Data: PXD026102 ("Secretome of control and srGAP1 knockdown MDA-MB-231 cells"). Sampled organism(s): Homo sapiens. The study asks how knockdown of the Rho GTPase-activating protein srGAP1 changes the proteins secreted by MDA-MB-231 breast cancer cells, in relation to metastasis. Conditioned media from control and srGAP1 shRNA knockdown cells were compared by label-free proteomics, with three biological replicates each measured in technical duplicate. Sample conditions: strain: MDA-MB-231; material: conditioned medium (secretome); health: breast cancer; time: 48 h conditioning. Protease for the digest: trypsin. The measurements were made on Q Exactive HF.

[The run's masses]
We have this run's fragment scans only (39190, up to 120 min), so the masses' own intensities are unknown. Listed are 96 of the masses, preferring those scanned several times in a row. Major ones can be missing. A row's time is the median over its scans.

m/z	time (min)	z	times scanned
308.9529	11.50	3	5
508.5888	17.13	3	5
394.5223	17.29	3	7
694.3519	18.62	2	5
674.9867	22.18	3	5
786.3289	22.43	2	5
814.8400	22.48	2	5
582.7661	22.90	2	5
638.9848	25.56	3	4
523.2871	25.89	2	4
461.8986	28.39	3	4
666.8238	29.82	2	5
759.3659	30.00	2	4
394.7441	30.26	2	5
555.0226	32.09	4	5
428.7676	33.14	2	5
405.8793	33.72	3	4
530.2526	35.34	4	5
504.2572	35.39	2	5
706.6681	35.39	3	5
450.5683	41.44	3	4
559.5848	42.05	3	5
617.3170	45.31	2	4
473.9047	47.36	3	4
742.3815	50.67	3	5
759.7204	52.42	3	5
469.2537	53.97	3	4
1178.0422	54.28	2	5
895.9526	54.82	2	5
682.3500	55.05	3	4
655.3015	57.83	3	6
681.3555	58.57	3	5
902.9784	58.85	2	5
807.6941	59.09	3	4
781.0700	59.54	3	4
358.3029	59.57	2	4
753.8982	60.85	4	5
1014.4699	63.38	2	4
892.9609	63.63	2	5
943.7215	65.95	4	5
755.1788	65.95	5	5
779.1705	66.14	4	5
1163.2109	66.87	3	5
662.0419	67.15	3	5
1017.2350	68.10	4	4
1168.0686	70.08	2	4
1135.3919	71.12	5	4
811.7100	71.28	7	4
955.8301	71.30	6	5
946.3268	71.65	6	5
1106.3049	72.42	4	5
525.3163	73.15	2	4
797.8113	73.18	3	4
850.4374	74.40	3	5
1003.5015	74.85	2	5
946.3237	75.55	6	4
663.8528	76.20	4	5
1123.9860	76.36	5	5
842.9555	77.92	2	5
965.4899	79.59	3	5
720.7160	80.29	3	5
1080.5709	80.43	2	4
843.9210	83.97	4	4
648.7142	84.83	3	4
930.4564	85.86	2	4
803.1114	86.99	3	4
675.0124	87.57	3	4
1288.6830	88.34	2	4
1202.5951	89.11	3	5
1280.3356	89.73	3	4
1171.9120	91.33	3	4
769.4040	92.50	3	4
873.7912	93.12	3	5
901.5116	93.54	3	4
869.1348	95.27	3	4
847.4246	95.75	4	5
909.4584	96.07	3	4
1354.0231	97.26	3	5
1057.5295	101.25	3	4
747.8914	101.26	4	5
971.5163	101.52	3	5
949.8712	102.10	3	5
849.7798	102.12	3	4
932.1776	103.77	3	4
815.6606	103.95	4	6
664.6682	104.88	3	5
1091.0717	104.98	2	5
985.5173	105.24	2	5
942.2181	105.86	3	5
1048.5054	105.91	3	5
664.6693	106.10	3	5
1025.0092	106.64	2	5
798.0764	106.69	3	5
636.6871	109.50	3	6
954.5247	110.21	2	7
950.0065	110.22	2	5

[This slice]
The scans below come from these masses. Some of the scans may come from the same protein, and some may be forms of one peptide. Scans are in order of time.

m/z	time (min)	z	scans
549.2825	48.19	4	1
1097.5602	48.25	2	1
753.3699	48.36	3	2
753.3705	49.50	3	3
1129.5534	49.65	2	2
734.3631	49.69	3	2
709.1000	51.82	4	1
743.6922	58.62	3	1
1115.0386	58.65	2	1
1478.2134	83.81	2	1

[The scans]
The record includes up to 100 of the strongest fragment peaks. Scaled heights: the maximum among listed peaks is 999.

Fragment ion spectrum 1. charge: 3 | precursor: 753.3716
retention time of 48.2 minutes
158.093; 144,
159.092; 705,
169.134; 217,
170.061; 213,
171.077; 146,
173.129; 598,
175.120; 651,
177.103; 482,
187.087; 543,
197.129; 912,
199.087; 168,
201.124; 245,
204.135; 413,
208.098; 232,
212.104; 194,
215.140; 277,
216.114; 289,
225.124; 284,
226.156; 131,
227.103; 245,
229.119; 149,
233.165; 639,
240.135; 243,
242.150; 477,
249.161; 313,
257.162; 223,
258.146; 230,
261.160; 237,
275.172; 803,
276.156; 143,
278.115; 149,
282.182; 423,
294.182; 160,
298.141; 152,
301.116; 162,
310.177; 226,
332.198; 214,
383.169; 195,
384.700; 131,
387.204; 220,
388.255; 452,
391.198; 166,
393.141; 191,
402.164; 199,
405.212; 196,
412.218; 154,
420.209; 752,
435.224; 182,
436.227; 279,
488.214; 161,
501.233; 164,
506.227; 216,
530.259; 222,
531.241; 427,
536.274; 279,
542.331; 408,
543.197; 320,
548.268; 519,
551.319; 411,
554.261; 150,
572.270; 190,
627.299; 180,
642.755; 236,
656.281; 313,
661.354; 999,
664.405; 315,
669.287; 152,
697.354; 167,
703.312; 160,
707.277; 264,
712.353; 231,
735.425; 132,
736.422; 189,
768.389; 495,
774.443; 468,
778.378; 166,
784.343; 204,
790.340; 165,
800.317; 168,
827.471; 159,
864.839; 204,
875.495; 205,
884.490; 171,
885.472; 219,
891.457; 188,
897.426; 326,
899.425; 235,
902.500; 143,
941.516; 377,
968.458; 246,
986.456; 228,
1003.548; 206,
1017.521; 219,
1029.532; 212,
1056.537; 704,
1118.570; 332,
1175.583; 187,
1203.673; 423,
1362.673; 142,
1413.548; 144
Ranking:
- LQSGTHC[Carbamidomethyl]LWTD[Carbamidomethyl]QLLQGSEK: very low
- LQSGTH[Carbamidomethyl]C[Carbamidomethyl]LWTDQLLQGSEK: very low
These differ only in where the modification sits.
Annotated peaks (best match): 159.092 (immonium W) | 225.124 (b2-NH3) | 242.150 (b2) | 258.146 (y2-H2O) | 276.156 (y2) | 383.169 (SGTH internal) | 402.164 (TD[Carbamidomethyl]Q internal) | 420.209 (y4) | 530.259 (y5-H2O) | 531.241 (y5-NH3) | 548.268 (y5) | 661.354 (y6) | 774.443 (y7) | 784.343 (b7) | 884.490 (y8-H2O) | 885.472 (y8-NH3) | 897.426 (b8) | 902.500 (y8) | 1056.537 (y9-H2O) | 1175.583 (y10)

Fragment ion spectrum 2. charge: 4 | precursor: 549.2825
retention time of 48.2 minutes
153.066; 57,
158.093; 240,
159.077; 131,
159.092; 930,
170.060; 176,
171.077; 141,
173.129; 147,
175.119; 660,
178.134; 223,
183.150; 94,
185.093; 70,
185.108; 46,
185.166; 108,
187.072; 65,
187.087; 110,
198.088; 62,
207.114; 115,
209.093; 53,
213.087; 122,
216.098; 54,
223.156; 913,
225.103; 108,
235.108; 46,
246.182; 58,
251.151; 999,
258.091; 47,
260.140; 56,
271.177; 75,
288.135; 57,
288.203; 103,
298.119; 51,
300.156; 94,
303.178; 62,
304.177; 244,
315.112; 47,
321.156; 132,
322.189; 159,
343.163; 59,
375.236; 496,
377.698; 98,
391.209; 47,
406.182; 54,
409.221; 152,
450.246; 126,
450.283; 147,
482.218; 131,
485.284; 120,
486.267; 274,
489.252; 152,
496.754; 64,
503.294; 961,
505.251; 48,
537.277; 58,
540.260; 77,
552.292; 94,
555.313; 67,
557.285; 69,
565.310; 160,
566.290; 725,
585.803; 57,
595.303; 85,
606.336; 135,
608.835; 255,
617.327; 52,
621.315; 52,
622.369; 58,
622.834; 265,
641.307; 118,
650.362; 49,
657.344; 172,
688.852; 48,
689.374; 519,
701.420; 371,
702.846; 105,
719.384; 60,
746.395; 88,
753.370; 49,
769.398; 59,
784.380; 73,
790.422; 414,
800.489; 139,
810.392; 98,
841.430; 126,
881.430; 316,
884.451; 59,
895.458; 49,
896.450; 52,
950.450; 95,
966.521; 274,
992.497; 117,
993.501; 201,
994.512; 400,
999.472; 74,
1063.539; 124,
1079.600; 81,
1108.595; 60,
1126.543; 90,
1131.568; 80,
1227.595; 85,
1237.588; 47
Ranking:
- HLAC[Carbamidomethyl]LPREPGLC[Carbamidomethyl]TWQSLR: very high
Annotated peaks: 158.093 (y1-NH3) | 159.092 (immonium W) | 175.119 (y1) | 198.088 (QS-H2O internal) | 216.098 (QS internal) | 223.156 (a2) | 251.151 (b2) | 260.140 (TW-CO internal) | 271.177 (y2-NH3) | 288.135 (TW internal) | 288.203 (y2) | 304.177 (b3-H2O) | 322.189 (b3) | 375.236 (y3) | 482.218 (b4) | 485.284 (y4-H2O) | 486.267 (y4-NH3) | 489.252 (b8²⁺) | 503.294 (y4) | 537.277 (PREPG internal) | 557.285 (b10-H2O²⁺) | 566.290 (b10²⁺) | 595.303 (b5) | 622.834 (b11²⁺) | 650.362 (PREPGL internal) | 689.374 (y5) | 702.846 (b12²⁺) | 753.370 (b13²⁺) | 790.422 (y6) | 950.450 (y7) | 1063.539 (y8) | 1131.568 (b10)

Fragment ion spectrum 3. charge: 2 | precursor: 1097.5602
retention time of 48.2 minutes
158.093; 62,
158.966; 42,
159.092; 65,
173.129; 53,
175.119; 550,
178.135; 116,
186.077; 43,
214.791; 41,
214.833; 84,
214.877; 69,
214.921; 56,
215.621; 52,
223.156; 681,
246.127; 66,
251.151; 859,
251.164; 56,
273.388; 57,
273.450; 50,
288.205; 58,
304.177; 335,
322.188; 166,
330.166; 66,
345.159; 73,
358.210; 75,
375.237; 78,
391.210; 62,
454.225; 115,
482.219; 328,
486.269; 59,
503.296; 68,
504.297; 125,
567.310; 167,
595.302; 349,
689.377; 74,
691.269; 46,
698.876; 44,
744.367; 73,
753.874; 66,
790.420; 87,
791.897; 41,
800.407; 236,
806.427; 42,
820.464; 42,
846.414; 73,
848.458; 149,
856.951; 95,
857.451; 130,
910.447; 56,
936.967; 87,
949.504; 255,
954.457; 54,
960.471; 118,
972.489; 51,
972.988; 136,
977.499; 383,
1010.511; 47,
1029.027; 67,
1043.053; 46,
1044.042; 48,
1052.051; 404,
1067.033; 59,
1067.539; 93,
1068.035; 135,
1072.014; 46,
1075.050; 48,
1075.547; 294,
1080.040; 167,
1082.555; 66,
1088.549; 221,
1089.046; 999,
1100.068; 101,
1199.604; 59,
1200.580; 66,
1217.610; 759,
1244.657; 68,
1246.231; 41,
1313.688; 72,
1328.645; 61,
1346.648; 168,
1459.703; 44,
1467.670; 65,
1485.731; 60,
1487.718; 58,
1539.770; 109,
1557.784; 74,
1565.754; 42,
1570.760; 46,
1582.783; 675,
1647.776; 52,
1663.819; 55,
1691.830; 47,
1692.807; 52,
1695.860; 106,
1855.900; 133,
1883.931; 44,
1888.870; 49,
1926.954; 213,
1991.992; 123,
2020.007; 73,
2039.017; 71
The same neutral mass as scan 2, in a different charge state and at about the same time. Shared peaks include scan 2's b4, b5, y1, y2, y3, y4, y5 and y6.
Ranking:
- HLAC[Carbamidomethyl]LPREPGLC[Carbamidomethyl]TWQSLR: very high
Annotated peaks: 158.093 (y1-NH3) | 159.092 (immonium W) | 175.119 (y1) | 223.156 (a2) | 251.151 (b2) | 288.205 (y2) | 304.177 (b3-H2O) | 322.188 (b3) | 345.159 (LAC[Carbamidomethyl] internal) | 358.210 (y3-NH3) | 375.237 (y3) | 454.225 (a4) | 482.219 (b4) | 486.269 (y4-NH3) | 503.296 (y4) | 567.310 (a5) | 595.302 (b5) | 689.377 (y5) | 744.367 (b13-H2O²⁺) | 790.420 (y6) | 791.897 (y13-NH3²⁺) | 800.407 (y13²⁺) | 820.464 (a7) | 846.414 (b14²⁺) | 848.458 (b7) | 856.951 (y14²⁺) | 857.451 (y14²⁺+i) | 910.447 (b15²⁺) | 936.967 (y15²⁺) | 949.504 (a8) | 960.471 (b8-NH3) | 972.489 (y16²⁺) | 977.499 (b8) | 1010.511 (b17²⁺) | 1029.027 (y17²⁺) | 1088.549 (precursor-H2O²⁺) | 1089.046 (precursor-NH3²⁺) | 1199.604 (y10-H2O) | 1200.580 (y10-NH3) | 1217.610 (y10) | 1244.657 (b11) | 1328.645 (y11-H2O) | 1346.648 (y11) | 1485.731 (y12-NH3) | 1487.718 (b13-H2O) | 1582.783 (y13-NH3) | 1663.819 (a14) | 1691.830 (b14) | 1695.860 (y14-NH3) | 1855.900 (y15-NH3) | 1926.954 (y16-NH3) | 1991.992 (a17) | 2020.007 (b17) | 2039.017 (y17-H2O)

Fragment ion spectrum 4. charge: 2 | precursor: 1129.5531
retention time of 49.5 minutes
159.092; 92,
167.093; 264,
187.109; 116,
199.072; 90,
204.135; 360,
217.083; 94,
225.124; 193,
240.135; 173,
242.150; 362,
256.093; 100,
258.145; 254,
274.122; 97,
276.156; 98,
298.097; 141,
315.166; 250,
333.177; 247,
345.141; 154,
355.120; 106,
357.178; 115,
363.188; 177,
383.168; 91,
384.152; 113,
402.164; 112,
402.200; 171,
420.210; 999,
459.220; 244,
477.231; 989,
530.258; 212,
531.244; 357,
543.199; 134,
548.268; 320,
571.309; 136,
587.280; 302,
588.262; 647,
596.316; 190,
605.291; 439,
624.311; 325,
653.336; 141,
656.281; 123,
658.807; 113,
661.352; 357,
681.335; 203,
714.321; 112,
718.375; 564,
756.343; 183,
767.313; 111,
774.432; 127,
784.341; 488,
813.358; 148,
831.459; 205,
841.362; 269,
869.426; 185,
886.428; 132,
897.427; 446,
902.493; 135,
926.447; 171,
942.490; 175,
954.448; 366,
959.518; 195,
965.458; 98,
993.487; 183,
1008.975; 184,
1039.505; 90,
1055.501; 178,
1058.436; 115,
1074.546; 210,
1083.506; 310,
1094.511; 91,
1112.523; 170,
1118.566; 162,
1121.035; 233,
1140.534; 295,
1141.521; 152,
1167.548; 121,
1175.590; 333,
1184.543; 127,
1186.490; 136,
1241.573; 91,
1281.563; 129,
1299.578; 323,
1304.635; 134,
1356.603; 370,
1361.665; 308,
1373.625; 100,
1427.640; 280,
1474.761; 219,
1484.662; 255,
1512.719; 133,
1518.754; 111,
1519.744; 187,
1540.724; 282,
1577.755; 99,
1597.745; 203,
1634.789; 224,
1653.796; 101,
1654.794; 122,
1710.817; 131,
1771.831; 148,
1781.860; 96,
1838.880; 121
Ranking:
- LQSGTHC[Carbamidomethyl]LWTDQLLQGSEK[Carbamidomethyl]: moderate
Annotated peaks: 159.092 (immonium W) | 187.109 (y1-NH3) | 199.072 (TD-H2O internal) | 204.135 (y1) | 217.083 (TD internal) | 225.124 (b2-NH3) | 242.150 (b2) | 274.122 (C[Carbamidomethyl]L internal) | 298.097 (HC[Carbamidomethyl] internal) | 315.166 (y2-H2O) | 333.177 (y2) | 345.141 (TDQ internal) | 357.178 (DQL internal) | 383.168 (SGTH internal) | 402.164 (QGSE internal) | 402.200 (y3-H2O) | 420.210 (y3) | 459.220 (y4-H2O) | 477.231 (y4) | 587.280 (y5-H2O) | 588.262 (y5-NH3) | 596.316 (a6) | 605.291 (y5) | 624.311 (b6) | 681.335 (y11²⁺) | 714.321 (b12²⁺) | 718.375 (y6) | 756.343 (a7) | 767.313 (b7-NH3) | 784.341 (b7) | 831.459 (y7) | 869.426 (a8) | 886.428 (y14²⁺) | 897.427 (b8) | 942.490 (y8-NH3) | 954.448 (b17-H2O²⁺) | 959.518 (y8) | 965.458 (y16²⁺) | 1008.975 (y17²⁺) | 1074.546 (y9) | 1083.506 (b9) | 1121.035 (precursor-NH3²⁺) | 1175.590 (y10) | 1184.543 (b10) | 1281.563 (b11-H2O) | 1299.578 (b11) | 1361.665 (y11) | 1427.640 (b12) | 1474.761 (y12) | 1512.719 (a13) | 1540.724 (b13) | 1634.789 (y13) | 1653.796 (b14) | 1654.794 (b14+i) | 1771.831 (y14) | 1781.860 (b15) | 1838.880 (b16)

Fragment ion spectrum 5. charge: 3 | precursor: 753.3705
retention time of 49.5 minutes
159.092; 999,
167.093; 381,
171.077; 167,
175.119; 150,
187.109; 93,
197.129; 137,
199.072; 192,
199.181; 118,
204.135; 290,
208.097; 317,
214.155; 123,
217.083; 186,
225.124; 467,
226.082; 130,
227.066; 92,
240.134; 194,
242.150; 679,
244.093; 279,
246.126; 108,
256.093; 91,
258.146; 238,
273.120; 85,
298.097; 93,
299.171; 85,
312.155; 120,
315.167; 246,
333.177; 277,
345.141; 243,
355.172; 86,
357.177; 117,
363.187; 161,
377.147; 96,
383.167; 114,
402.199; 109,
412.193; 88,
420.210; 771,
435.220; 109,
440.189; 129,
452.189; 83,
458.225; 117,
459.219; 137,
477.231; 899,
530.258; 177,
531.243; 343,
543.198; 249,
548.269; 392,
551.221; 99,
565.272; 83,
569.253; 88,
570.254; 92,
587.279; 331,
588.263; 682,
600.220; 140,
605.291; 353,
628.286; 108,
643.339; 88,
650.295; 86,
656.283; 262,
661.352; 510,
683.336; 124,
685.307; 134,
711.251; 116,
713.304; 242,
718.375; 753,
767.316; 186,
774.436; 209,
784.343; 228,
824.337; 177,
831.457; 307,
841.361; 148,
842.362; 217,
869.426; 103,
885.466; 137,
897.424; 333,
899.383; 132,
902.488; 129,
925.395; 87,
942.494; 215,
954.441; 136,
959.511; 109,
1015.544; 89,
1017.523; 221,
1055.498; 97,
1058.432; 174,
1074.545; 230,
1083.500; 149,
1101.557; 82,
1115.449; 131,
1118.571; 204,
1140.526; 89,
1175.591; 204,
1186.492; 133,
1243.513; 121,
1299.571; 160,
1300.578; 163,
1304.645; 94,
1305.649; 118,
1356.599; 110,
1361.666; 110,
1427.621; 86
Ranking:
- LQSGTHC[Carbamidomethyl]LWTDQLLQGSEK[Carbamidomethyl]: moderate
Annotated peaks: 159.092 (immonium W) | 167.093 (y2²⁺) | 187.109 (y1-NH3) | 199.072 (TD-H2O internal) | 204.135 (y1) | 214.155 (a2) | 217.083 (TD internal) | 225.124 (b2-NH3) | 242.150 (b2) | 244.093 (DQ internal) | 273.120 (QSG internal) | 298.097 (HC[Carbamidomethyl] internal) | 299.171 (LQG internal) | 312.155 (b3-NH3) | 315.167 (y2-H2O) | 333.177 (y2) | 345.141 (TDQ internal) | 357.177 (DQL internal) | 383.167 (SGTH internal) | 402.199 (y3-H2O) | 420.210 (y3) | 458.225 (TDQL internal) | 459.219 (y4-H2O) | 477.231 (y4) | 587.279 (y5-H2O) | 588.263 (y5-NH3) | 605.291 (y5) | 650.295 (b11²⁺) | 718.375 (y6) | 767.316 (b7-NH3) | 784.343 (b7) | 831.457 (y7) | 869.426 (a8) | 897.424 (b8) | 942.494 (y8-NH3) | 959.511 (y8) | 1074.545 (y9) | 1083.500 (b9) | 1175.591 (y10) | 1299.571 (b11) | 1300.578 (b11+i) | 1361.666 (y11)

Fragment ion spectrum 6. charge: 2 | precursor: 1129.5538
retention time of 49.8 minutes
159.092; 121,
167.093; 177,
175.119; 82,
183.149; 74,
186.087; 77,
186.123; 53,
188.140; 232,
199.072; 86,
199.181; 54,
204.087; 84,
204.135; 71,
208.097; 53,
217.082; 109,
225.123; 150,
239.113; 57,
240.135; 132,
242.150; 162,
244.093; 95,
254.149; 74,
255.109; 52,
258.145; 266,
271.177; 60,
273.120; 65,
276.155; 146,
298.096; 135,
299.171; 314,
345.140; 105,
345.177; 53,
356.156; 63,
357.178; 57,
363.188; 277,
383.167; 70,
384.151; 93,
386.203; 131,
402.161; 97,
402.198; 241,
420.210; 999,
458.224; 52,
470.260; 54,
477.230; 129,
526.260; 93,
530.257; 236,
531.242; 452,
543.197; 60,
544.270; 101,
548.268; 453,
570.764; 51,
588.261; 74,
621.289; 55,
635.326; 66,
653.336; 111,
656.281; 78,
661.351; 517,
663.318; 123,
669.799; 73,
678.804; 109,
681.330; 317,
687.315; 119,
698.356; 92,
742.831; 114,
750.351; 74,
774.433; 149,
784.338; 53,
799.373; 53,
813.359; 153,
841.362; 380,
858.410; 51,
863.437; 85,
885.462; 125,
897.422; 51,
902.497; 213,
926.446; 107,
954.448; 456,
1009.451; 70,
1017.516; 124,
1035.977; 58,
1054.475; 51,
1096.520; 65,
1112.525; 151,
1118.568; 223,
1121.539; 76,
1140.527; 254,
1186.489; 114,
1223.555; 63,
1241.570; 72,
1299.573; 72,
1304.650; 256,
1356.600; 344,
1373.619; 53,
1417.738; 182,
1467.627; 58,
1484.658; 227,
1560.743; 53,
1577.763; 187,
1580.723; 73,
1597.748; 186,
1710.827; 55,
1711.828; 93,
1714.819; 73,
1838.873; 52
Ranking: not identified

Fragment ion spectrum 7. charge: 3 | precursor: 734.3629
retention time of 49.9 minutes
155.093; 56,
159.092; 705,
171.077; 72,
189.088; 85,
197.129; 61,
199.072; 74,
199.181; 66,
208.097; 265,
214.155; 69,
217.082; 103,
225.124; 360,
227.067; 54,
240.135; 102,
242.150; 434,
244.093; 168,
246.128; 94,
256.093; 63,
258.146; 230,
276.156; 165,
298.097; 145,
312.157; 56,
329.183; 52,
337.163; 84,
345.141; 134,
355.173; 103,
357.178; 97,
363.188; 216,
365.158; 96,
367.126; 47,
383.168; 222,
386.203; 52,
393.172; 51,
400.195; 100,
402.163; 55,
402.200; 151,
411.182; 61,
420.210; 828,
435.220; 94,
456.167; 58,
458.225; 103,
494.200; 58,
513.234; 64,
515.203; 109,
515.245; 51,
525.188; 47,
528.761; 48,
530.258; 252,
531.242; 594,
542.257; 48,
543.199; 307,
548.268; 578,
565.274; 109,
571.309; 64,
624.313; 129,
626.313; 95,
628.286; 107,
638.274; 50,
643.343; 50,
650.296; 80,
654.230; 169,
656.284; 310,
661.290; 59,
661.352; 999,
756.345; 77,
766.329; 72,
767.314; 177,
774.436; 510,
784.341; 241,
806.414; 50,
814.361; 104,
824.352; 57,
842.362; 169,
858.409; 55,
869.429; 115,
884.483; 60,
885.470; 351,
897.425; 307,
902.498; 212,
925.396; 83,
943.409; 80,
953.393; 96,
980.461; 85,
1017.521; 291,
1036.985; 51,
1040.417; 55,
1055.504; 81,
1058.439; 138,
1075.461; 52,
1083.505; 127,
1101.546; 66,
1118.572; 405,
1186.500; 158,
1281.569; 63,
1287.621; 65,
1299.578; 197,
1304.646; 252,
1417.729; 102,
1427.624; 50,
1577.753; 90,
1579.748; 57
Ranking:
- LQSGTHC[Carbamidomethyl]LWTDQLLQGSEK: very high
Annotated peaks: 159.092 (immonium W) | 189.088 (TD-CO internal) | 199.072 (TD-H2O internal) | 214.155 (a2) | 217.082 (TD internal) | 225.124 (b2-NH3) | 242.150 (b2) | 244.093 (DQ internal) | 258.146 (y2-H2O) | 276.156 (y2) | 298.097 (HC[Carbamidomethyl] internal) | 312.157 (b3-NH3) | 329.183 (b3) | 345.141 (TDQ internal) | 357.178 (DQL internal) | 363.188 (y3) | 383.168 (SGTH internal) | 386.203 (b4) | 402.163 (QGSE internal) | 402.200 (y4-H2O) | 411.182 (HC[Carbamidomethyl]L internal) | 420.210 (y4) | 456.167 (GTHC[Carbamidomethyl] internal) | 458.225 (TDQL internal) | 530.258 (y5-H2O) | 531.242 (y5-NH3) | 542.257 (b9²⁺) | 548.268 (y5) | 624.313 (b6) | 643.343 (y6-H2O) | 650.296 (b11²⁺) | 661.352 (y6) | 756.345 (a7) | 766.329 (b7-H2O) | 767.314 (b7-NH3) | 774.436 (y7) | 784.341 (b7) | 869.429 (a8) | 884.483 (y8-H2O) | 885.470 (y8-NH3) | 897.425 (b8) | 902.498 (y8) | 980.461 (y17²⁺) | 1017.521 (y9) | 1055.504 (a9) | 1083.505 (b9) | 1101.546 (y10-NH3) | 1118.572 (y10) | 1281.569 (b11-H2O) | 1287.621 (y11-NH3) | 1299.578 (b11) | 1304.646 (y11) | 1417.729 (y12) | 1577.753 (y13)

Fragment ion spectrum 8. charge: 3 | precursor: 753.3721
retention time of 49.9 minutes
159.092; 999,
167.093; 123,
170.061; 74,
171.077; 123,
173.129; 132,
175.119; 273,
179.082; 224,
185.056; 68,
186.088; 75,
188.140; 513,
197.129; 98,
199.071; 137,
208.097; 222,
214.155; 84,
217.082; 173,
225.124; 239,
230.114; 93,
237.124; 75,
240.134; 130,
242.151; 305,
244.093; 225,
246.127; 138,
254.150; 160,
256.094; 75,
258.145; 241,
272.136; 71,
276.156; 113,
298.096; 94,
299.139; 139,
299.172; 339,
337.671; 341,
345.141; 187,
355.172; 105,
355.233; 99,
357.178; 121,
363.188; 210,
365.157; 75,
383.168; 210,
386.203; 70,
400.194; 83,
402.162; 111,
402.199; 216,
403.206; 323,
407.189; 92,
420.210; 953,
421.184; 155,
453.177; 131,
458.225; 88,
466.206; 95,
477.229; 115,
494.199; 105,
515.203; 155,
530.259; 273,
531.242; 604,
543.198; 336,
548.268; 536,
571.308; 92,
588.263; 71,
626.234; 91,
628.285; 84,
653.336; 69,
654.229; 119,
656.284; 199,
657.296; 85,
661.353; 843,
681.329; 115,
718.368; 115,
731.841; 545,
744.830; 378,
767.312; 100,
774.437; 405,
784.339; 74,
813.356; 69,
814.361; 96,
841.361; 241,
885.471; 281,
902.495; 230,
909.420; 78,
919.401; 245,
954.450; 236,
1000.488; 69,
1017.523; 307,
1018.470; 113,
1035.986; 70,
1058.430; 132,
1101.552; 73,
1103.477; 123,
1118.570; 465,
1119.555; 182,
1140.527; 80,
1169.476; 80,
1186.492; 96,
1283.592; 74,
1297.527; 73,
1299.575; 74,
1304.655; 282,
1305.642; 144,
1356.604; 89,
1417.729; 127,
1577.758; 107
Against scan 7, this peptide measures about 57.03 Da heavier. Recurring here: scan 7's y6, y7, y8, y9, y10, y11, y12 and y13. Shifted by that mass: scan 7's b6 to 681.329, b7 to 841.361, b8 to 954.450, b9 to 1140.527, b11 to 1356.604.
Ranking:
- LQSGTH[Carbamidomethyl]C[Carbamidomethyl]LWTDQLLQGSEK: low
- [Carbamidomethyl]-LQSGTHC[Carbamidomethyl]LWTDQLLQGSEK: very low
These differ only in where the modification sits.
Annotated peaks (best match): 159.092 (immonium W) | 186.088 (QG internal) | 199.071 (TD-H2O internal) | 214.155 (a2) | 217.082 (TD internal) | 225.124 (b2-NH3) | 242.151 (b2) | 244.093 (DQ internal) | 258.145 (y2-H2O) | 276.156 (y2) | 299.172 (LQG internal) | 345.141 (TDQ internal) | 355.233 (QLL internal) | 357.178 (DQL internal) | 363.188 (y3) | 386.203 (b4) | 402.162 (QGSE internal) | 402.199 (y4-H2O) | 420.210 (y4) | 421.184 (b7²⁺) | 458.225 (TDQL internal) | 530.259 (y5-H2O) | 531.242 (y5-NH3) | 548.268 (y5) | 653.336 (a6) | 661.353 (y6) | 681.329 (b6) | 774.437 (y7) | 841.361 (b7) | 885.471 (y8-NH3) | 902.495 (y8) | 954.450 (b8) | 1000.488 (y9-NH3) | 1017.523 (y9) | 1101.552 (y10-NH3) | 1118.570 (y10) | 1140.527 (b9) | 1304.655 (y11) | 1356.604 (b11) | 1417.729 (y12) | 1577.758 (y13)

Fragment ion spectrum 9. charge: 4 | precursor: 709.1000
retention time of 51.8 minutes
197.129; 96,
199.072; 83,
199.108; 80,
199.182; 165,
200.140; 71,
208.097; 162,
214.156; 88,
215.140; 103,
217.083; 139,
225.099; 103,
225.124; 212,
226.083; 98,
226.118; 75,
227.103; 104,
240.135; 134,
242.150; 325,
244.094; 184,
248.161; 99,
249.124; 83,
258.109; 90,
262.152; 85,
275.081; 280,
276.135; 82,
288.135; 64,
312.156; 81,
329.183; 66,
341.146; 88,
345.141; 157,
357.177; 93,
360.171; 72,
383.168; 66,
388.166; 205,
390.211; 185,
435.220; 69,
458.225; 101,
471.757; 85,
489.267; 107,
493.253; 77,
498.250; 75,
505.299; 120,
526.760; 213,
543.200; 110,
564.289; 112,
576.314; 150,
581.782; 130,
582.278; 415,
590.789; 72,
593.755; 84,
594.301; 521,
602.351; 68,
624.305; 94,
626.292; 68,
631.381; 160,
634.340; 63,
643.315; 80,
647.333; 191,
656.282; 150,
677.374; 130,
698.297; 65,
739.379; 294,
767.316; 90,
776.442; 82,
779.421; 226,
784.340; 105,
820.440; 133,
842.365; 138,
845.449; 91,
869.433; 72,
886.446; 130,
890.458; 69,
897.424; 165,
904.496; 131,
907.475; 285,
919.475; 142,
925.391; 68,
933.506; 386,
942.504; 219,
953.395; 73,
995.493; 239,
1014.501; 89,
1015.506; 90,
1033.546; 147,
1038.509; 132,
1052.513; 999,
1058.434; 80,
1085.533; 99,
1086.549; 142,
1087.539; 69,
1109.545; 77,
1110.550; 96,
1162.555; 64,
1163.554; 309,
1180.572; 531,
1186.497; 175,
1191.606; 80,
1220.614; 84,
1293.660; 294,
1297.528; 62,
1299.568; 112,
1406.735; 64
Relative to scan 7, this peptide measures about 632.30 Da heavier. Recurring here: scan 7's b2, b3, b6, b7, b8 and b11. Shifted by that mass: that scan's y3 to 995.493 (y8 here), y4 to 1052.513 (y9 here), y5 to 1180.572 (y10 here), y6 to 1293.660 (y11 here), y7 to 1406.735 (y12 here).
Ranking:
- LQSGTHC[Carbamidomethyl]LWTDQLLQGSEK[Carbamidomethyl]GFQSR: moderate
Annotated peaks: 199.072 (TD-H2O internal) | 214.156 (a2) | 217.083 (TD internal) | 225.124 (b2-NH3) | 242.150 (b2) | 244.094 (DQ internal) | 262.152 (y2) | 276.135 (FQ internal) | 288.135 (WT internal) | 312.156 (b3-NH3) | 329.183 (b3) | 345.141 (TDQ internal) | 357.177 (DQL internal) | 383.168 (SGTH internal) | 390.211 (y3) | 458.225 (TDQL internal) | 498.250 (y8²⁺) | 526.760 (y9²⁺) | 581.782 (y10-H2O²⁺) | 582.278 (y10-NH3²⁺) | 590.789 (y10²⁺) | 594.301 (y5) | 624.305 (b6) | 647.333 (y11²⁺) | 767.316 (b7-NH3) | 779.421 (y6) | 784.340 (b7) | 869.433 (a8) | 890.458 (y7-H2O) | 897.424 (b8) | 995.493 (y8) | 1052.513 (y9) | 1162.555 (y10-H2O) | 1163.554 (y10-NH3) | 1180.572 (y10) | 1293.660 (y11) | 1299.568 (b11) | 1406.735 (y12)

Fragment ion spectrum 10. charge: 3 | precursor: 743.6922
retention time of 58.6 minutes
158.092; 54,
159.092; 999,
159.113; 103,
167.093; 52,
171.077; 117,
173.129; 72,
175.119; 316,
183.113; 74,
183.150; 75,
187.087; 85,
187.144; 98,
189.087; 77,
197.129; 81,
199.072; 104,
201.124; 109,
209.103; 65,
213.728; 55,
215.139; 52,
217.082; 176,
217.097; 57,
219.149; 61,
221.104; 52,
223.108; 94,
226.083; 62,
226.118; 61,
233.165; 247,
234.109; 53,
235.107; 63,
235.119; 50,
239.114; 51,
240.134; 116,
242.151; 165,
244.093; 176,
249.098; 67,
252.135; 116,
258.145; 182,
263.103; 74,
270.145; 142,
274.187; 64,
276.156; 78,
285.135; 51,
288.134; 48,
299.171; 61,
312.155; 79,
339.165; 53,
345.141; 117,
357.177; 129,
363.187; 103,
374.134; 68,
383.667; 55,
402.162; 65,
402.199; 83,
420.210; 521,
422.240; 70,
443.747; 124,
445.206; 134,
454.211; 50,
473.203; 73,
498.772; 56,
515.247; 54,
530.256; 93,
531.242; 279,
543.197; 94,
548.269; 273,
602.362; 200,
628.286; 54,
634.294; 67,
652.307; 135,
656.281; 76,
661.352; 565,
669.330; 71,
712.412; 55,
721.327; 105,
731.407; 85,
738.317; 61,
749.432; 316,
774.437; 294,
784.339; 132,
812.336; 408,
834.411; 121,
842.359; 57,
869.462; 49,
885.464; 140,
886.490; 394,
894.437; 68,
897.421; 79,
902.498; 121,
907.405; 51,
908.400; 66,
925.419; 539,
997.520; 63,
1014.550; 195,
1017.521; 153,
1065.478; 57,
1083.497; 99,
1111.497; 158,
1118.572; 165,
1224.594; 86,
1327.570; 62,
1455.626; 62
Against scan 7, this peptide measures about 27.99 Da heavier. Shared peaks include scan 7's y3, y4, y5, y6, y7, y8, y9 and y10. Shifted by that mass: that scan's b2 to 270.145, b3 to 357.177, b6 to 652.307, b7 to 812.336, b8 to 925.419.
Ranking:
- [Formyl]-LQSGTHC[Carbamidomethyl]LWTDQLLQGSEK: high
Annotated peaks: 159.092 (immonium W) | 189.087 (TD-CO internal) | 199.072 (TD-H2O internal) | 217.082 (TD internal) | 221.104 (TH-H2O internal) | 239.114 (TH internal) | 242.151 (a2) | 244.093 (DQ internal) | 252.135 (b2-H2O) | 258.145 (y2-H2O) | 270.145 (b2) | 276.156 (y2) | 288.134 (WT internal) | 299.171 (LQG internal) | 339.165 (b3-H2O) | 345.141 (TDQ internal) | 357.177 (b3) | 363.187 (y3) | 402.162 (QGSE internal) | 402.199 (y4-H2O) | 420.210 (y4) | 454.211 (b8-H2O²⁺) | 515.247 (b5) | 530.256 (y5-H2O) | 531.242 (y5-NH3) | 548.269 (y5) | 634.294 (b6-H2O) | 652.307 (b6) | 661.352 (y6) | 774.437 (y7) | 784.339 (a7) | 812.336 (b7) | 885.464 (y8-NH3) | 897.421 (a8) | 902.498 (y8) | 907.405 (b8-H2O) | 908.400 (b8-NH3) | 925.419 (b8) | 1017.521 (y9) | 1111.497 (b9) | 1118.572 (y10) | 1327.570 (b11) | 1455.626 (b12)

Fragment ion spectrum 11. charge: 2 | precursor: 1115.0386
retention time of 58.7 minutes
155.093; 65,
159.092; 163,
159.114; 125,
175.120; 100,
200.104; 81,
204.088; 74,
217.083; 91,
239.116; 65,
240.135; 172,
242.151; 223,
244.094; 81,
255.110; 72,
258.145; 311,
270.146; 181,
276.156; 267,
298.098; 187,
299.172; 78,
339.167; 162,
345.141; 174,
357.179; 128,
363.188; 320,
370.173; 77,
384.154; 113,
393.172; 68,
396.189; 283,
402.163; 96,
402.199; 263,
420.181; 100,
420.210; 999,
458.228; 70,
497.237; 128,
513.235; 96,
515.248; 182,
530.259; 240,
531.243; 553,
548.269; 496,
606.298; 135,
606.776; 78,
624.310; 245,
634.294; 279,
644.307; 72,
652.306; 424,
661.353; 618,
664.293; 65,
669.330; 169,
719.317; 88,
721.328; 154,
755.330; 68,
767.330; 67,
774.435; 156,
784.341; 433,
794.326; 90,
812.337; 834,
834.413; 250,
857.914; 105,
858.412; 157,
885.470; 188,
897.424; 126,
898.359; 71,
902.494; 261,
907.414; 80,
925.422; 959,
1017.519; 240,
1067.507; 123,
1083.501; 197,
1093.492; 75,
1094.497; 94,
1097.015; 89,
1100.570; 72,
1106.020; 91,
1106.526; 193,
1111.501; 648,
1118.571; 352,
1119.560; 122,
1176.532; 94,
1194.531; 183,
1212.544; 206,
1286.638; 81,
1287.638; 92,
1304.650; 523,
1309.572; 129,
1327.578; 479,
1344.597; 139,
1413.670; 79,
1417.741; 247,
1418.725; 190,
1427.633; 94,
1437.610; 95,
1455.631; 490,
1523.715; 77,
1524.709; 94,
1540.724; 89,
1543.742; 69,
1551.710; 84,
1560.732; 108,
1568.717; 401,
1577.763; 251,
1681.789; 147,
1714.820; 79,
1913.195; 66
Same neutral mass as scan 10, at another charge and at about the same time. Recurring here: scan 10's y3, y4, y5, y6, y7, y8, y9 and y10.
Ranking:
- [Formyl]-LQSGTHC[Carbamidomethyl]LWTDQLLQGSEK: high
Annotated peaks: 159.092 (immonium W) | 217.083 (TD internal) | 239.116 (TH internal) | 242.151 (a2) | 244.094 (DQ internal) | 258.145 (y2-H2O) | 270.146 (b2) | 276.156 (y2) | 298.098 (HC[Carbamidomethyl] internal) | 299.172 (LQG internal) | 339.167 (b3-H2O) | 345.141 (TDQ internal) | 357.179 (b3) | 363.188 (y3) | 396.189 (b4-H2O) | 402.163 (QGSE internal) | 402.199 (y4-H2O) | 420.210 (y4) | 458.228 (TDQL internal) | 497.237 (b5-H2O) | 515.248 (b5) | 530.259 (y5-H2O) | 531.243 (y5-NH3) | 548.269 (y5) | 606.776 (b10²⁺) | 624.310 (a6) | 634.294 (b6-H2O) | 652.306 (b6) | 661.353 (y6) | 664.293 (b11²⁺) | 719.317 (b12-H2O²⁺) | 774.435 (y7) | 784.341 (a7) | 794.326 (b7-H2O) | 812.337 (b7) | 857.914 (y14²⁺) | 858.412 (y14²⁺+i) | 885.470 (y8-NH3) | 897.424 (a8) | 902.494 (y8) | 907.414 (b8-H2O) | 925.422 (b8) | 1017.519 (y9) | 1083.501 (a9) | 1093.492 (b9-H2O) | 1094.497 (b9-H2O+i) | 1100.570 (y10-H2O) | 1106.020 (precursor-H2O²⁺) | 1106.526 (precursor-NH3²⁺) | 1111.501 (b9) | 1118.571 (y10) | 1194.531 (b10-H2O) | 1212.544 (b10) | 1286.638 (y11-H2O) | 1287.638 (y11-H2O+i) | 1304.650 (y11) | 1309.572 (b11-H2O) | 1327.578 (b11) | 1417.741 (y12) | 1427.633 (a12) | 1437.610 (b12-H2O) | 1455.631 (b12) | 1540.724 (a13) | 1560.732 (y13-NH3) | 1568.717 (b13) | 1577.763 (y13) | 1681.789 (b14) | 1714.820 (y14)

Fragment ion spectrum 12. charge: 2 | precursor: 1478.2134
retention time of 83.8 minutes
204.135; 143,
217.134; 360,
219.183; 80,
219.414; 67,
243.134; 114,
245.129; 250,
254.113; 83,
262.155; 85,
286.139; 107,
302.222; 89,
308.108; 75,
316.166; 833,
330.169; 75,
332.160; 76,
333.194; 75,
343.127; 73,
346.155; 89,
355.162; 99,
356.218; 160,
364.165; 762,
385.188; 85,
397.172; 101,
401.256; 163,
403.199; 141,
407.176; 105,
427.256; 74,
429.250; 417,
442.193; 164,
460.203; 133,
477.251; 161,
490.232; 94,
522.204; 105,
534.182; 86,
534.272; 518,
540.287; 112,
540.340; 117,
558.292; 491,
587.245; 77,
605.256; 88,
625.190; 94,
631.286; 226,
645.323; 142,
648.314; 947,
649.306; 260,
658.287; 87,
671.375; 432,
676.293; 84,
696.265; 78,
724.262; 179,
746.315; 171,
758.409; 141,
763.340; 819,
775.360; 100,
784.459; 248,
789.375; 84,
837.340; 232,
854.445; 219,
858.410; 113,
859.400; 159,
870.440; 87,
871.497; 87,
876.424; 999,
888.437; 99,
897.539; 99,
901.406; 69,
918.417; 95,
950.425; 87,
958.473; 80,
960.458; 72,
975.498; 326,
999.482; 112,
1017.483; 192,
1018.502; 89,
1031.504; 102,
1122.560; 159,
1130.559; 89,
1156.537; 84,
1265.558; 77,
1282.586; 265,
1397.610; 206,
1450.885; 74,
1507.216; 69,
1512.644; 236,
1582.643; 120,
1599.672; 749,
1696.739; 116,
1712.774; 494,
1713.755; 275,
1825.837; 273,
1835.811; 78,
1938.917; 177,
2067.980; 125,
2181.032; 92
Ranking:
- VADSSPFALELLISDDC[Carbamidomethyl]FVLDNGLC[Carbamidomethyl]GK: very high
Annotated peaks: 204.135 (y2) | 217.134 (PF-CO internal) | 243.134 (LE internal) | 245.129 (PF internal) | 286.139 (b3) | 308.108 (C[Carbamidomethyl]F internal) | 316.166 (PFA internal) | 332.160 (SPF internal) | 346.155 (y3-H2O) | 355.162 (b4-H2O) | 356.218 (LEL internal) | 364.165 (y3) | 403.199 (SPFA internal) | 407.176 (C[Carbamidomethyl]FV internal) | 427.256 (ALEL internal) | 429.250 (PFAL internal) | 442.193 (b5-H2O) | 460.203 (b5) | 477.251 (y4) | 522.204 (DC[Carbamidomethyl]FV internal) | 534.272 (y5) | 558.292 (PFALE internal) | 631.286 (y6-NH3) | 648.314 (y6) | 671.375 (PFALEL internal) | 746.315 (y7-NH3) | 763.340 (y7) | 775.360 (b8) | 858.410 (y8-H2O) | 859.400 (y8-NH3) | 870.440 (b9-H2O) | 876.424 (y8) | 888.437 (b9) | 958.473 (y9-NH3) | 975.498 (y9) | 999.482 (b10-H2O) | 1017.483 (b10) | 1122.560 (y10) | 1130.559 (b11) | 1265.558 (y11-NH3) | 1282.586 (y11) | 1397.610 (y12) | 1512.644 (y13) | 1582.643 (y14-NH3) | 1599.672 (y14) | 1712.774 (y15) | 1825.837 (y16) | 1938.917 (y17) | 2067.980 (y18) | 2181.032 (y19)

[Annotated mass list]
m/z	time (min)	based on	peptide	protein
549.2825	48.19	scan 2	HLAC[Carbamidomethyl]LPREPGLC[Carbamidomethyl]TWQSLR	TIMP1
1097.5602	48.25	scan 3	HLAC[Carbamidomethyl]LPREPGLC[Carbamidomethyl]TWQSLR	TIMP1
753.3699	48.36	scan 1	LQSGTHC[Carbamidomethyl]LWTD[Carbamidomethyl]QLLQGSEK (only a guess)	TIMP1, if the peptide is right
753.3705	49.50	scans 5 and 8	LQSGTHC[Carbamidomethyl]LWTDQLLQGSEK[Carbamidomethyl] (uncertain)	TIMP1, if the peptide is right
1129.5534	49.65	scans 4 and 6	LQSGTHC[Carbamidomethyl]LWTDQLLQGSEK[Carbamidomethyl] (uncertain)	TIMP1, if the peptide is right
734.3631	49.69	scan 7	LQSGTHC[Carbamidomethyl]LWTDQLLQGSEK	TIMP1
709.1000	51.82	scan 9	LQSGTHC[Carbamidomethyl]LWTDQLLQGSEK[Carbamidomethyl]GFQSR (uncertain)	TIMP1, if the peptide is right
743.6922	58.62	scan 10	[Formyl]-LQSGTHC[Carbamidomethyl]LWTDQLLQGSEK	TIMP1
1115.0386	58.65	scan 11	[Formyl]-LQSGTHC[Carbamidomethyl]LWTDQLLQGSEK	TIMP1
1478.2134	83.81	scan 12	VADSSPFALELLISDDC[Carbamidomethyl]FVLDNGLC[Carbamidomethyl]GK	CAPG

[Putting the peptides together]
- Scans 2, 3, 7, 10 and 11: 2 peptides of Metalloproteinase inhibitor 1 (TIMP1, P01033). These scans cover residues 162-180 and 186-203 of its 207 residues. Scans 1, 4, 5, 8 and 9 may belong here too.